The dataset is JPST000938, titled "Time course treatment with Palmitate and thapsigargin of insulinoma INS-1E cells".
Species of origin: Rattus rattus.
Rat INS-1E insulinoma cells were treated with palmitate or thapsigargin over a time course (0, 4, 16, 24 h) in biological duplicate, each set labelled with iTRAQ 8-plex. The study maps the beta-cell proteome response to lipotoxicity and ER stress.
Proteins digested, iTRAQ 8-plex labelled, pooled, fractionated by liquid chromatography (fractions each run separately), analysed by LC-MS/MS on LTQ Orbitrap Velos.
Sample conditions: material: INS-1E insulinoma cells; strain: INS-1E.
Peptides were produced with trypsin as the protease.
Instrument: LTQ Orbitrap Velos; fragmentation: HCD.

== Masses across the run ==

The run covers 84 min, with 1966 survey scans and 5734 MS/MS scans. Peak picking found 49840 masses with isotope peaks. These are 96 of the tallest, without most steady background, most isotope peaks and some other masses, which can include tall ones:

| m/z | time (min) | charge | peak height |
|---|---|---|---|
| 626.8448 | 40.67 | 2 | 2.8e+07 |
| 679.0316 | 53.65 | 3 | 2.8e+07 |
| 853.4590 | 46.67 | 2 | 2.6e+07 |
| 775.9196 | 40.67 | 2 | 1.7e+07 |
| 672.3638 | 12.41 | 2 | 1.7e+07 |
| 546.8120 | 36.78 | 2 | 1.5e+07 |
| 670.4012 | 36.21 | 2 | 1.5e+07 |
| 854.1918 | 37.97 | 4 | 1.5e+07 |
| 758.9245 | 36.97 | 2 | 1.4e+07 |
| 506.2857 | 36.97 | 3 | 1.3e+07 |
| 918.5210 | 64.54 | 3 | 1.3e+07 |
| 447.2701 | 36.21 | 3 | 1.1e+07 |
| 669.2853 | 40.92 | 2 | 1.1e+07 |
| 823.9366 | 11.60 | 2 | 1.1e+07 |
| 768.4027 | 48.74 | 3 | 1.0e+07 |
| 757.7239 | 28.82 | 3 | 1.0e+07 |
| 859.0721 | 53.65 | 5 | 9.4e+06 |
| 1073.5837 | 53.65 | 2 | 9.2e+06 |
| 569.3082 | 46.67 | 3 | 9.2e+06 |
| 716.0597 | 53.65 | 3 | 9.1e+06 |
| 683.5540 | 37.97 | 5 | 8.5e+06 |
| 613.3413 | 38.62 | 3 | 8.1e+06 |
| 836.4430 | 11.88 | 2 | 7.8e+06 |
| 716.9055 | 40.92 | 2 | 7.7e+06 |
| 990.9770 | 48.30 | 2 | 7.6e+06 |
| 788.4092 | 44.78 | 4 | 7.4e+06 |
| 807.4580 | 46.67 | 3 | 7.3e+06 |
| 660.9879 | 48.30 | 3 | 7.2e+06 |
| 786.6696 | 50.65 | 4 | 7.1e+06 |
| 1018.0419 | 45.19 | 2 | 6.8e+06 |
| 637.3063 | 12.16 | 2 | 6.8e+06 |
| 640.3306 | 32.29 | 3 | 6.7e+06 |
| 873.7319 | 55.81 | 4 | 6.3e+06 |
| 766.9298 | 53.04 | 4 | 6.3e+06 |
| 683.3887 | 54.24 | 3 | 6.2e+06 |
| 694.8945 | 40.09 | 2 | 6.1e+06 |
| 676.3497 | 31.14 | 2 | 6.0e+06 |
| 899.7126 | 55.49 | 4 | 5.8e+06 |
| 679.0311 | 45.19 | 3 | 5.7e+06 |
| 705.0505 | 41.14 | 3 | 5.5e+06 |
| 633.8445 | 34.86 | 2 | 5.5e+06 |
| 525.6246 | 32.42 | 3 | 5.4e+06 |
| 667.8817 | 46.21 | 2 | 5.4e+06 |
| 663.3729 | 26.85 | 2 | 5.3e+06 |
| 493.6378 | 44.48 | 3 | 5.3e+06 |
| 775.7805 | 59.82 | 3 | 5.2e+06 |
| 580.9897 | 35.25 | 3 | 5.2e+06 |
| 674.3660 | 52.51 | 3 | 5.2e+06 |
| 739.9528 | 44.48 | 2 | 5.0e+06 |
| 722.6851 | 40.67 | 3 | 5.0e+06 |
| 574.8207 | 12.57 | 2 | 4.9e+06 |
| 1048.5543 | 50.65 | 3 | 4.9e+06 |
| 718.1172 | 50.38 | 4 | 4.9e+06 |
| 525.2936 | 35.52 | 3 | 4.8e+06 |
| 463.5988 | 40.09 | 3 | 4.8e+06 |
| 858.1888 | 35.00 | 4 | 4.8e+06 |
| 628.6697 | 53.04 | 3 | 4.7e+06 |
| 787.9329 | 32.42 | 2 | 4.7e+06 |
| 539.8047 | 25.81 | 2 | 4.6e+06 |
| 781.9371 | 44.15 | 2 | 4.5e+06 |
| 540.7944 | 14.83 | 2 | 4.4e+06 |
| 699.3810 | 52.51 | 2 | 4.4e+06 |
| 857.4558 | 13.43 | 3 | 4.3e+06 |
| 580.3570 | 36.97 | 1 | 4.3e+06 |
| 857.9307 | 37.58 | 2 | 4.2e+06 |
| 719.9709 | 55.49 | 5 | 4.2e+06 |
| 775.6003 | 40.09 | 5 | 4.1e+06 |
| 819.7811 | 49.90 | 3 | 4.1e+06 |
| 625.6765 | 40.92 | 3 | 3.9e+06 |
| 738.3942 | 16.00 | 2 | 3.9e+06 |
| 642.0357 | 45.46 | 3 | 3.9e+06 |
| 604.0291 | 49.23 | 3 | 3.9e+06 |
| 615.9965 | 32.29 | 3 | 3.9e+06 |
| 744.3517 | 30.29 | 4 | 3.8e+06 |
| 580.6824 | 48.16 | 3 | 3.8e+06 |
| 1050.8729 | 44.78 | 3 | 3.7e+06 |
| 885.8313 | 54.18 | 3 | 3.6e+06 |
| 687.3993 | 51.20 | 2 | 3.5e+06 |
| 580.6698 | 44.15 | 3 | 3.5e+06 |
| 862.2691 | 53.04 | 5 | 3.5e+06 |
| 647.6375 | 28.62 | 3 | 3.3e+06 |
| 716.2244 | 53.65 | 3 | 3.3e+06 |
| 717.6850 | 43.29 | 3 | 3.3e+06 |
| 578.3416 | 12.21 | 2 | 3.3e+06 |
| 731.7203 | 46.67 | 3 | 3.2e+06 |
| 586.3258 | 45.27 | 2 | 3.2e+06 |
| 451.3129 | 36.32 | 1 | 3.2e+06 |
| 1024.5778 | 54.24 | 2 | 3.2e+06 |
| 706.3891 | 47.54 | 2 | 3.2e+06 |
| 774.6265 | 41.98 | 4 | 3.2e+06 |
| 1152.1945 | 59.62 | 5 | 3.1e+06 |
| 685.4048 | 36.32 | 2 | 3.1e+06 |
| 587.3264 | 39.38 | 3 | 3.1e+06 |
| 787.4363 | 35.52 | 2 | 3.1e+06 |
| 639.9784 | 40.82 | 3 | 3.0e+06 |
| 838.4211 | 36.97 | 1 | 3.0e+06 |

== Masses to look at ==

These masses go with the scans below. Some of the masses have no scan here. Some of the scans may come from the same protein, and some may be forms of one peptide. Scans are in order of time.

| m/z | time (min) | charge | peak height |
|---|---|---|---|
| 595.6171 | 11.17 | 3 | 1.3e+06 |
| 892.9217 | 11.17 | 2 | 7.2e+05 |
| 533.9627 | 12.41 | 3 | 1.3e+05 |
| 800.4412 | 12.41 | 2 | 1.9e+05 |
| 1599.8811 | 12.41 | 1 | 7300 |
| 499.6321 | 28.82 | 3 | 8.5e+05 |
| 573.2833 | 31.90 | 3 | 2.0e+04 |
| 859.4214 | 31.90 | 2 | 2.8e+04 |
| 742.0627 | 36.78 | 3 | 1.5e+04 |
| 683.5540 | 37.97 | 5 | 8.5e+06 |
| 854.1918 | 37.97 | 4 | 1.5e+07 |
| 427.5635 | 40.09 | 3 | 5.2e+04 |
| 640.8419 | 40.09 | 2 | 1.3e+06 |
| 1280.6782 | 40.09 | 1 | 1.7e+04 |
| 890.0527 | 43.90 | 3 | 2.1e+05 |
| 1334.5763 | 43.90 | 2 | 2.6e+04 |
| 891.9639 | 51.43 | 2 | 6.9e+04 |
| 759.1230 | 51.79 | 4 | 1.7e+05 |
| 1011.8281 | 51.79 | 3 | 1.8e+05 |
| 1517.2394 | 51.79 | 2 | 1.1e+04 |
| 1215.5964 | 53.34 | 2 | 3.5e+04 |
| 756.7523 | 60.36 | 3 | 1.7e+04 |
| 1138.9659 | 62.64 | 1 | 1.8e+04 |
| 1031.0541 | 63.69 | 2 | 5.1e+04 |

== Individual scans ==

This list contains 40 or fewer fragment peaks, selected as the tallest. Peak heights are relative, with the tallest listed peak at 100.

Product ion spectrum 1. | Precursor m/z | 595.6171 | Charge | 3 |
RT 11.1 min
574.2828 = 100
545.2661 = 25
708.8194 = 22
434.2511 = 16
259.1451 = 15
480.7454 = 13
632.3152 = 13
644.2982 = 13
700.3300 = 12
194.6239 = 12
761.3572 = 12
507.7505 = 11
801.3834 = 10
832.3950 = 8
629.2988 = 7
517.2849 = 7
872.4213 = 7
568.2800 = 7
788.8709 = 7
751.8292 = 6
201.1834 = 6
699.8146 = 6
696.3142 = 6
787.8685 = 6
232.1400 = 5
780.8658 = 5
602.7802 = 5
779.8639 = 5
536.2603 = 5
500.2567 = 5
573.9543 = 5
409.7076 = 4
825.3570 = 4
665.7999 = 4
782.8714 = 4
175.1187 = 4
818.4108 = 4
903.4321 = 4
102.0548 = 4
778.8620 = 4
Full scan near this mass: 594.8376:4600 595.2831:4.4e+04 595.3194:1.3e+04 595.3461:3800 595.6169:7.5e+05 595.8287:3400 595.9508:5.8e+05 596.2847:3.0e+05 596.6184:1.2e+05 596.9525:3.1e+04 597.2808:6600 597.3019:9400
Sequence: [iTRAQ8plex]-EM[Oxidation]DEAATAEERGR (99%)
Source protein: Eukaryotic translation initiation factor 4 gamma 1 (Eif4g1, D3ZU13, Rattus norvegicus)
Explained peaks:
* 175.1187 = y1
* 232.1400 = y2
* 194.6239 = y3++
* 517.2849 = y4
* 259.1451 = y4++
* 818.4108 = y7
* 409.7076 = y7++
* 480.7454 = y9++
* 545.2661 = y10++
* 602.7802 = y11++
* 434.2511 = b1
* 696.3142 = b3
* 825.3570 = b4
* 500.2567 = y4-NH3
* 629.2988 = y5-NH3
* 700.3300 = y6-NH3
* 801.3834 = y7-NH3
* 872.4213 = y8-NH3
* 536.2603 = y10-H2O++
* 632.3152 = b3-CH4SO
* 761.3572 = b4-CH4SO
* 832.3950 = b5-CH4SO
* 903.4321 = b6-CH4SO
* 574.2828 = precursor-CH4SO+++
* 102.0548 = imm E

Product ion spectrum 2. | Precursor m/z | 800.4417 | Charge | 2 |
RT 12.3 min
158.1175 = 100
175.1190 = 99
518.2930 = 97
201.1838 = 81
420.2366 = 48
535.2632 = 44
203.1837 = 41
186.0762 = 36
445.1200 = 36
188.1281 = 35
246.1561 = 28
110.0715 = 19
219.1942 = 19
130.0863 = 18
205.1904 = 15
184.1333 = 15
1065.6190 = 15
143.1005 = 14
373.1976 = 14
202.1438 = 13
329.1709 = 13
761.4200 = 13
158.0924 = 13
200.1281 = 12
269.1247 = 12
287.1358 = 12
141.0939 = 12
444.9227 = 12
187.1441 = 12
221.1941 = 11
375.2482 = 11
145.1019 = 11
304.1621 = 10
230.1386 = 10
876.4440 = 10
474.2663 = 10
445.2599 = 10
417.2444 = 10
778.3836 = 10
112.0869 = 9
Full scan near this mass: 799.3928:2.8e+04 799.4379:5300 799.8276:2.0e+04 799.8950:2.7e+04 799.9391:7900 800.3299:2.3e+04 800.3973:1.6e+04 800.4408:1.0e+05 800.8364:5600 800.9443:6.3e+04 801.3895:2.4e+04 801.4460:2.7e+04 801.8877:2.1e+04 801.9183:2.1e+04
Sequence: [iTRAQ8plex]-DDK[iTRAQ8plex]DTIER (99%)
Source protein: Rac family small GTPase 3 (Rac3, M0R5T4, Rattus norvegicus)
Explained peaks:
* 175.1190 = y1
* 304.1621 = y2
* 417.2444 = y3
* 518.2930 = y4
* 1065.6190 = y6
* 420.2366 = b1
* 535.2632 = b2
* 158.0924 = y1-NH3
* 287.1358 = y2-NH3
* 112.0869 = imm R-NH3

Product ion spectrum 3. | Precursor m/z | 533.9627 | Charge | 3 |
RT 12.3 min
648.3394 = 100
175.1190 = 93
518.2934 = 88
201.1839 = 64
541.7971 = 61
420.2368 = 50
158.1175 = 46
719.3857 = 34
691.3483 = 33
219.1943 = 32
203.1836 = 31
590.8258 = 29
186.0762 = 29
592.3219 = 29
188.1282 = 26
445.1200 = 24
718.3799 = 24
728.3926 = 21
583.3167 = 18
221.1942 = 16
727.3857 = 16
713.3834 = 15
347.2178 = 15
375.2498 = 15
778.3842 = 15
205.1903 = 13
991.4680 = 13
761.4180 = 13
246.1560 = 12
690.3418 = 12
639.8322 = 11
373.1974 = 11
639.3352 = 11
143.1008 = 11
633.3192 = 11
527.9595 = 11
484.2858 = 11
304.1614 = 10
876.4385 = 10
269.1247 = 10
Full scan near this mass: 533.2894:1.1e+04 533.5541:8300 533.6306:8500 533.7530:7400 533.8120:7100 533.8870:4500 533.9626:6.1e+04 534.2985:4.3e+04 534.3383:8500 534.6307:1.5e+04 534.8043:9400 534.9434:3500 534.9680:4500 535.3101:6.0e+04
Same neutral mass as scan 2, in a different charge state and at about the same time. Recurring here: scan 2's b1, y1, y2 and y4.
Sequence: [iTRAQ8plex]-DDK[iTRAQ8plex]DTIER (99%)
Source protein: Rac family small GTPase 3 (Rac3, M0R5T4, Rattus norvegicus)
Explained peaks:
* 175.1190 = y1
* 304.1614 = y2
* 518.2934 = y4
* 633.3192 = y5
* 590.8258 = y7++
* 420.2368 = b1
* 484.2858 = b3++
* 541.7971 = b4++
* 592.3219 = b5++
* 713.3834 = b7++
* 583.3167 = b5-H2O++
* 527.9595 = precursor-H2O+++

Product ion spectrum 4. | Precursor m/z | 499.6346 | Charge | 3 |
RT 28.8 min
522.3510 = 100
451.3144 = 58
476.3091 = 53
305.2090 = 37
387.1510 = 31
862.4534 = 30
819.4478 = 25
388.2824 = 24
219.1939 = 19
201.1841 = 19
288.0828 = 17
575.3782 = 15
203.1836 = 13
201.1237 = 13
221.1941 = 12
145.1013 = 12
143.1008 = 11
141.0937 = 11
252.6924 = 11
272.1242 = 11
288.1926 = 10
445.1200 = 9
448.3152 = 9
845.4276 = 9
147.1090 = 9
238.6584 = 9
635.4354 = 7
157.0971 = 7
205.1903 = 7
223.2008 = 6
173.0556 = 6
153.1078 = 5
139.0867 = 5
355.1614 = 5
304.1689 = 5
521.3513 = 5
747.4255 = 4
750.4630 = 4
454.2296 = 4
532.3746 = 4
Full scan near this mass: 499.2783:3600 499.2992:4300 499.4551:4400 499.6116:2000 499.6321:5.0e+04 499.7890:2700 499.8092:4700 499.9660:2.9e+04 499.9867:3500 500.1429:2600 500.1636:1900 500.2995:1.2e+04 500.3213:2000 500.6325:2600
Sequence: [iTRAQ8plex]-TDNLVQAK[iTRAQ8plex] (75%)
Source protein: Spectrin repeat containing nuclear envelope protein 1 (Syne1, A0ABK0LEP2, Rattus norvegicus), if the peptide is right
Explained peaks:
* 451.3144 = y1
* 522.3510 = y2
* 288.1926 = y5+++
* 305.2090 = tag ion

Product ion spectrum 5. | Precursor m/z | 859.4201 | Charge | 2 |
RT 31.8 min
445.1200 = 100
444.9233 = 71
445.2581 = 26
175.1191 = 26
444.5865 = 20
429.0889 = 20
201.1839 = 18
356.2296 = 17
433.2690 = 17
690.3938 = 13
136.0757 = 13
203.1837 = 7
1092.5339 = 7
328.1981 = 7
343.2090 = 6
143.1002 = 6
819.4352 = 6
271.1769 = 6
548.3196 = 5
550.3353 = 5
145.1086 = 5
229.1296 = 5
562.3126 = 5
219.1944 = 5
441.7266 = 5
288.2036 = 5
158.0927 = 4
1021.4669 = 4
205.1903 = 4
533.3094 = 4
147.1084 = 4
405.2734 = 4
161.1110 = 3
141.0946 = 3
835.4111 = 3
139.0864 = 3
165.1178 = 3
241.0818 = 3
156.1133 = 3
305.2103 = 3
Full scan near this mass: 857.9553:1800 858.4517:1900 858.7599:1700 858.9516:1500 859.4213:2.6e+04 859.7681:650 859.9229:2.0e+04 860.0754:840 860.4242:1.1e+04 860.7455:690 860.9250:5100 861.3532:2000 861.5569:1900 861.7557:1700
Sequence: [iTRAQ8plex]-QEGSEEGM[Oxidation]YVLR (99%)
Source protein: Tyrosine-protein kinase (Jak1, A6JRN2, Rattus norvegicus)
Explained peaks:
* 175.1191 = y1
* 288.2036 = y2
* 550.3353 = y4
* 433.2690 = b1
* 562.3126 = b2
* 835.4111 = b5
* 1021.4669 = b7
* 158.0927 = y1-NH3
* 271.1769 = y2-NH3
* 533.3094 = y4-NH3
* 690.3938 = y6-CH4SO
* 819.4352 = y7-CH4SO
* 1092.5339 = y10-CH4SO
* 405.2734 = a1
* 136.0757 = imm Y
* 305.2103 = tag ion

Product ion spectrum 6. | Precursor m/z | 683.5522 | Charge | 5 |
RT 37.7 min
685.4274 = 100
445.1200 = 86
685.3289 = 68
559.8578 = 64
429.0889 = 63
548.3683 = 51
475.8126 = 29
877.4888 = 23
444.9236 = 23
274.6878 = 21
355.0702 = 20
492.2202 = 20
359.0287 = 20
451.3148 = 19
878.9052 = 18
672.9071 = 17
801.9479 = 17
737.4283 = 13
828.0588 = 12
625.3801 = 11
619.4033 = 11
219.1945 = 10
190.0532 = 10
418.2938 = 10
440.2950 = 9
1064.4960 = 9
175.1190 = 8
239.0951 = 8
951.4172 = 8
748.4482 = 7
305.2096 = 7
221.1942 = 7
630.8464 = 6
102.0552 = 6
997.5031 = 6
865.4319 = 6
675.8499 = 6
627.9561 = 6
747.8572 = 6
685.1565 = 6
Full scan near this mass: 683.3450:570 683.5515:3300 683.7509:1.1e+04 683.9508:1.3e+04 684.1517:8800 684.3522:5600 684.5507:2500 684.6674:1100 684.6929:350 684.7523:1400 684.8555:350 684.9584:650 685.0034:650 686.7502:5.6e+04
Sequence: [iTRAQ8plex]-K[iTRAQ8plex]AAAPAPEEEM[Oxidation]DEC[Carbamidomethyl]EQALAAEPK[iTRAQ8plex] (99%)
Source protein: Elongation factor 1-gamma (Eef1g, Q68FR6, Rattus norvegicus)
Explained peaks:
* 451.3148 = y1
* 548.3683 = y2
* 274.6878 = y2++
* 748.4482 = y4
* 440.2950 = b3++
* 475.8126 = b4++
* 559.8578 = b6++
* 672.9071 = b8++
* 737.4283 = b9++
* 801.9479 = b10++
* 997.5031 = b13++
* 102.0552 = imm E
* 305.2096 = tag ion

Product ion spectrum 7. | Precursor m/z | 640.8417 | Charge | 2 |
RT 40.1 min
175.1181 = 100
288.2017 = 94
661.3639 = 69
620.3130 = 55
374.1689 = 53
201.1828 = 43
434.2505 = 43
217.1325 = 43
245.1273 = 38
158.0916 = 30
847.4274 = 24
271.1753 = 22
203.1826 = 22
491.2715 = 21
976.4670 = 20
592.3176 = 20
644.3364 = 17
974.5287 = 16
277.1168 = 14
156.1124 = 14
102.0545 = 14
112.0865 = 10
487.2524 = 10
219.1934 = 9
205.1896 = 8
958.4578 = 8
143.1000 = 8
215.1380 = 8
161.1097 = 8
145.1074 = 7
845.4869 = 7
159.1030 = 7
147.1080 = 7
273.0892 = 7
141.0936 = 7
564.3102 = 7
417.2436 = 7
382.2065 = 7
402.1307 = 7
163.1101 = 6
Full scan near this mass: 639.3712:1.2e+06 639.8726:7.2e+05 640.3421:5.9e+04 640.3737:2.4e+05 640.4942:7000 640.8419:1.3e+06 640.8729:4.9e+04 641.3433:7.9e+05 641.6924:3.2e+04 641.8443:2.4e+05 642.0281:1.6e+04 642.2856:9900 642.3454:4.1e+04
Sequence: [iTRAQ8plex]-EGEPFELR (99%)
Source protein: Prostaglandin F2 receptor negative regulator (Ptgfrn, Q62786, Rattus norvegicus)
Explained peaks:
* 175.1181 = y1
* 288.2017 = y2
* 417.2436 = y3
* 564.3102 = y4
* 661.3639 = y5
* 847.4274 = y7
* 434.2505 = b1
* 491.2715 = b2
* 620.3130 = b3
* 158.0916 = y1-NH3
* 271.1753 = y2-NH3
* 644.3364 = y5-NH3
* 592.3176 = a3
* 217.1325 = internal-PF-CO
* 245.1273 = internal-PF
* 277.1168 = internal-FE
* 374.1689 = internal-EPF
* 487.2524 = internal-PFEL
* 102.0545 = imm E
* 112.0865 = imm R-NH3

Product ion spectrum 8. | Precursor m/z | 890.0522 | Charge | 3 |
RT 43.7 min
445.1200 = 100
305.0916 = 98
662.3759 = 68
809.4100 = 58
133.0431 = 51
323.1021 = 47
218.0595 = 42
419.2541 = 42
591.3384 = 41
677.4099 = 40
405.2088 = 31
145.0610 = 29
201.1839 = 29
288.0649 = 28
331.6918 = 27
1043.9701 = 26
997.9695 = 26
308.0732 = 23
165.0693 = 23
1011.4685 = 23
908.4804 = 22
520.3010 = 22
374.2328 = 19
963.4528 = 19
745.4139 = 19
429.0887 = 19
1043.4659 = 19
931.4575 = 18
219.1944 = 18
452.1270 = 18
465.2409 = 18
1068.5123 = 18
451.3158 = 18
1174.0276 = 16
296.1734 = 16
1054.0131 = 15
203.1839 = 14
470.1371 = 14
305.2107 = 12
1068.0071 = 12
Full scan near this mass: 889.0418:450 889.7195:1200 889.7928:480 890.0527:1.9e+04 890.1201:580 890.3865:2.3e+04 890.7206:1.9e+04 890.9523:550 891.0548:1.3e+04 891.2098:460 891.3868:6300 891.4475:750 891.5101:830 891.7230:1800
Sequence: [iTRAQ8plex]-NTAAM[Oxidation]VC[Carbamidomethyl]SLENREEC[Carbamidomethyl]LM[Oxidation]C[Carbamidomethyl]GS (99%)
Source protein: Ribonucleoside-diphosphate reductase (Rrm1, A0A8I5Y915, Rattus norvegicus)
Explained peaks:
* 323.1021 = y3
* 470.1371 = y4
* 419.2541 = b1
* 520.3010 = b2
* 591.3384 = b3
* 662.3759 = b4
* 809.4100 = b5
* 908.4804 = b6
* 1068.5123 = b7
* 963.4528 = b14++
* 1043.4659 = b15++
* 145.0610 = y2-H2O
* 305.0916 = y3-H2O
* 452.1270 = y4-H2O
* 745.4139 = b5-CH4SO
* 218.0595 = internal-C[Carbamidomethyl]G
* 308.0732 = internal-M[Oxidation]C[Carbamidomethyl]
* 133.0431 = imm C(cam)
* 305.2107 = tag ion
* 1043.9701 = b15++ isotope

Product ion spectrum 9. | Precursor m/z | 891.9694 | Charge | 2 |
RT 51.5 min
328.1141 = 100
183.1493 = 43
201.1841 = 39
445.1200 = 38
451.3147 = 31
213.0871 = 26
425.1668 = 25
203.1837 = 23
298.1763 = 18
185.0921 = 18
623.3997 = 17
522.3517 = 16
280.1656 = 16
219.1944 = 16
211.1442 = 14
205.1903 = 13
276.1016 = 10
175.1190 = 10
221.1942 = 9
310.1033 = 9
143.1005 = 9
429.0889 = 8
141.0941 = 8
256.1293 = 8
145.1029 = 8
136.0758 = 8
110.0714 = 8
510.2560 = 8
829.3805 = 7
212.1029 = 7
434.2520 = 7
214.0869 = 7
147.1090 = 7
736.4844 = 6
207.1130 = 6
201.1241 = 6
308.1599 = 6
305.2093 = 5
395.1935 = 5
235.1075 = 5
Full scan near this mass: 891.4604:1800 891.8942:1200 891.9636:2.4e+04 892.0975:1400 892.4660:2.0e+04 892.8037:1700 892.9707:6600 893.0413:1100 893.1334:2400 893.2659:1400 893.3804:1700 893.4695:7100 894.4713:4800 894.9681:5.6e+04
Sequence: no reliable match

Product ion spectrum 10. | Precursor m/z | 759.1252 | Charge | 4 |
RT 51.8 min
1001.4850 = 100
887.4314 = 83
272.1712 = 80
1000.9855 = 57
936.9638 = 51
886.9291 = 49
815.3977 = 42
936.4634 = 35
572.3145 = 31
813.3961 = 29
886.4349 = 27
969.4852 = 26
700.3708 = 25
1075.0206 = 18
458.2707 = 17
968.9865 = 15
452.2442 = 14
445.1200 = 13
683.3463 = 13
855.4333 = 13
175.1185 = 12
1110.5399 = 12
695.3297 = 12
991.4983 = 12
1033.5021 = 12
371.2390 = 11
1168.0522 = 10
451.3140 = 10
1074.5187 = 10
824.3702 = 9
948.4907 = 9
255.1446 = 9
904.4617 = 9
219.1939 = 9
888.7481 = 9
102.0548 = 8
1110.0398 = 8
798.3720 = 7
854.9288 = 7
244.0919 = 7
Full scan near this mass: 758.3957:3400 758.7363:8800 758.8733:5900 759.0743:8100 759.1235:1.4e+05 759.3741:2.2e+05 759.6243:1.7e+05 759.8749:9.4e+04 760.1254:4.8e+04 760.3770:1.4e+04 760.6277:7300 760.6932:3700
Sequence: [iTRAQ8plex]-M[Oxidation]AGDETQPTRFAFVEFADQNSVPR (99%)
Source protein: Splicing regulatory glutamine/lysine-rich protein 1 (Srek1, Q9JKL7, Rattus norvegicus)
Explained peaks:
* 175.1185 = y1
* 272.1712 = y2
* 371.2390 = y3
* 458.2707 = y4
* 572.3145 = y5
* 700.3708 = y6
* 815.3977 = y7
* 886.4349 = y8
* 1033.5021 = y9
* 452.2442 = b1
* 695.3297 = b4
* 824.3702 = b5
* 813.3961 = b12++
* 886.9291 = b13++
* 936.4634 = b14++
* 1000.9855 = b15++
* 1074.5187 = b16++
* 1110.0398 = b17++
* 255.1446 = y2-NH3
* 683.3463 = y6-NH3
* 798.3720 = y7-NH3
* 244.0919 = internal-DQ
* 102.0548 = imm E
* 887.4314 = b13++ isotope
* 936.9638 = b14++ isotope
* 1001.4850 = b15++ isotope
* 1075.0206 = b16++ isotope
* 1110.5399 = b17++ isotope

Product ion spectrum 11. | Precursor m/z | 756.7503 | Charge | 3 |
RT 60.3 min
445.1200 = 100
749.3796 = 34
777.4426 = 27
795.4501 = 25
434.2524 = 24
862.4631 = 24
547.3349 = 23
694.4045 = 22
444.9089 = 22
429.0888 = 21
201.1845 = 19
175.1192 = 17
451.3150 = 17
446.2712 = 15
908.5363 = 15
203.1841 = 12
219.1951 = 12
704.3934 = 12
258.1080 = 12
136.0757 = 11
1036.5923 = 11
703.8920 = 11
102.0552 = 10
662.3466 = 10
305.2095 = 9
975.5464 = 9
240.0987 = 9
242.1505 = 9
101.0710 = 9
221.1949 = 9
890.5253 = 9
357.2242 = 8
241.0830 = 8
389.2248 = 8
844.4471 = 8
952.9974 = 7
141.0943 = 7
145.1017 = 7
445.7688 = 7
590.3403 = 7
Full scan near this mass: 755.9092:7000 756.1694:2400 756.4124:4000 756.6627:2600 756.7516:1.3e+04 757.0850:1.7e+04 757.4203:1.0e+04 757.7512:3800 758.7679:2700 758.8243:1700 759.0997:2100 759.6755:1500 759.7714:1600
Sequence: [iTRAQ8plex]-EIFTLQEQLLSSEATVR (99%)
Source protein: Vimentin-type intermediate filament-associated coiled-coil protein (Vmac, Q6QZQ4, Rattus norvegicus)
Explained peaks:
* 175.1192 = y1
* 446.2712 = y4
* 662.3466 = y6
* 749.3796 = y7
* 862.4631 = y8
* 975.5464 = y9
* 434.2524 = b1
* 547.3349 = b2
* 694.4045 = b3
* 795.4501 = b4
* 908.5363 = b5
* 1036.5923 = b6
* 357.2242 = y3-H2O
* 844.4471 = y8-H2O
* 777.4426 = b4-H2O
* 890.5253 = b5-H2O
* 240.0987 = internal-QE-H2O
* 242.1505 = internal-LQ
* 258.1080 = internal-QE
* 101.0710 = imm Q
* 102.0552 = imm E
* 305.2095 = tag ion

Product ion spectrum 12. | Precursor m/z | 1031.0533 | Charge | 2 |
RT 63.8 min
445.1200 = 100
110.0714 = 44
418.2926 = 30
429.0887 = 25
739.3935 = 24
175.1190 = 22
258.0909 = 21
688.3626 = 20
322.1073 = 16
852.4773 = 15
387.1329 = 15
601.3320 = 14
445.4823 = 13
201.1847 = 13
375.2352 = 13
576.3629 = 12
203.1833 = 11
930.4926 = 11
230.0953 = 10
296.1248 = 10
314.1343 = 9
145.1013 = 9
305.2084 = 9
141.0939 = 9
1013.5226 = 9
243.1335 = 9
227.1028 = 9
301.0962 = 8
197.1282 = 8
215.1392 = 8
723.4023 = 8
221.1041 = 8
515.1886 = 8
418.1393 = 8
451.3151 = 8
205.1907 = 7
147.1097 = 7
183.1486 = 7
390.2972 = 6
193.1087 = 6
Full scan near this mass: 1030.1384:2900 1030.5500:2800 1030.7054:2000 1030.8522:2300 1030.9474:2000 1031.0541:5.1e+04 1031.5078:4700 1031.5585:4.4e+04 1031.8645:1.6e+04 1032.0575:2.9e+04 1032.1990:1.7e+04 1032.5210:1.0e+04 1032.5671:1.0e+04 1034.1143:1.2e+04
Sequence: no confident match

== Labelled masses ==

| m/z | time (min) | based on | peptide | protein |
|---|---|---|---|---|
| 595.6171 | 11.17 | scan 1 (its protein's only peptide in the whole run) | [iTRAQ8plex]-EM[Oxidation]DEAATAEERGR | Eif4g1 (rests on one peptide) |
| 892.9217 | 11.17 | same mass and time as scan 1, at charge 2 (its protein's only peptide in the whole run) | [iTRAQ8plex]-EM[Oxidation]DEAATAEERGR | Eif4g1 (rests on one peptide) |
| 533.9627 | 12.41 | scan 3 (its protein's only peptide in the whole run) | [iTRAQ8plex]-DDK[iTRAQ8plex]DTIER | Rac3 (rests on one peptide) |
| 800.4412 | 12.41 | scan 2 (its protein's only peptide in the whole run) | [iTRAQ8plex]-DDK[iTRAQ8plex]DTIER | Rac3 (rests on one peptide) |
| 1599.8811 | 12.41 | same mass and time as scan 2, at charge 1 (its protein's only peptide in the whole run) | [iTRAQ8plex]-DDK[iTRAQ8plex]DTIER | Rac3 (rests on one peptide) |
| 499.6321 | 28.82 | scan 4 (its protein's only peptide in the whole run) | [iTRAQ8plex]-TDNLVQAK[iTRAQ8plex] (uncertain) | Syne1, if the peptide is right (rests on one peptide) |
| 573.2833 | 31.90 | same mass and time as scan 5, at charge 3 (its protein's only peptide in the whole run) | [iTRAQ8plex]-QEGSEEGM[Oxidation]YVLR | Jak1 (rests on one peptide) |
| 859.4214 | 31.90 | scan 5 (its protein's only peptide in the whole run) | [iTRAQ8plex]-QEGSEEGM[Oxidation]YVLR | Jak1 (rests on one peptide) |
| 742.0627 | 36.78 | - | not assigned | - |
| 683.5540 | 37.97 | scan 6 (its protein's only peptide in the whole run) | [iTRAQ8plex]-K[iTRAQ8plex]AAAPAPEEEM[Oxidation]DEC[Carbamidomethyl]EQALAAEPK[iTRAQ8plex] | Eef1g (rests on one peptide) |
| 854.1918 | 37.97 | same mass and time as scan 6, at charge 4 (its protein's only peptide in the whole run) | [iTRAQ8plex]-K[iTRAQ8plex]AAAPAPEEEM[Oxidation]DEC[Carbamidomethyl]EQALAAEPK[iTRAQ8plex] | Eef1g (rests on one peptide) |
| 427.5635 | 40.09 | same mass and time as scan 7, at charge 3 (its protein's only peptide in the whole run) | [iTRAQ8plex]-EGEPFELR | Ptgfrn (rests on one peptide) |
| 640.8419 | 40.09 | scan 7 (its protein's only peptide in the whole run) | [iTRAQ8plex]-EGEPFELR | Ptgfrn (rests on one peptide) |
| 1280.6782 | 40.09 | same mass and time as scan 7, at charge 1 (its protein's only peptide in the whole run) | [iTRAQ8plex]-EGEPFELR | Ptgfrn (rests on one peptide) |
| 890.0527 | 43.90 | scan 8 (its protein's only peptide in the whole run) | [iTRAQ8plex]-NTAAM[Oxidation]VC[Carbamidomethyl]SLENREEC[Carbamidomethyl]LM[Oxidation]C[Carbamidomethyl]GS | Rrm1 (rests on one peptide) |
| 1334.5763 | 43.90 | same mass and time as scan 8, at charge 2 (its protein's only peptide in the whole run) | [iTRAQ8plex]-NTAAM[Oxidation]VC[Carbamidomethyl]SLENREEC[Carbamidomethyl]LM[Oxidation]C[Carbamidomethyl]GS | Rrm1 (rests on one peptide) |
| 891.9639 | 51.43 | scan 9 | not assigned | - |
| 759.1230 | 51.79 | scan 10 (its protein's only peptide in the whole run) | [iTRAQ8plex]-M[Oxidation]AGDETQPTRFAFVEFADQNSVPR | Srek1 (rests on one peptide) |
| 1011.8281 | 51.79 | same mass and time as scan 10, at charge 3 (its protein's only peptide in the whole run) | [iTRAQ8plex]-M[Oxidation]AGDETQPTRFAFVEFADQNSVPR | Srek1 (rests on one peptide) |
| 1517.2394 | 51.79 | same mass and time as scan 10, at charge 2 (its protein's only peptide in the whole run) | [iTRAQ8plex]-M[Oxidation]AGDETQPTRFAFVEFADQNSVPR | Srek1 (rests on one peptide) |
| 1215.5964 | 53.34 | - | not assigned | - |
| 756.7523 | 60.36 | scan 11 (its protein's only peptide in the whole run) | [iTRAQ8plex]-EIFTLQEQLLSSEATVR | Vmac (rests on one peptide) |
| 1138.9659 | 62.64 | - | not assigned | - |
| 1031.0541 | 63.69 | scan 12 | not assigned | - |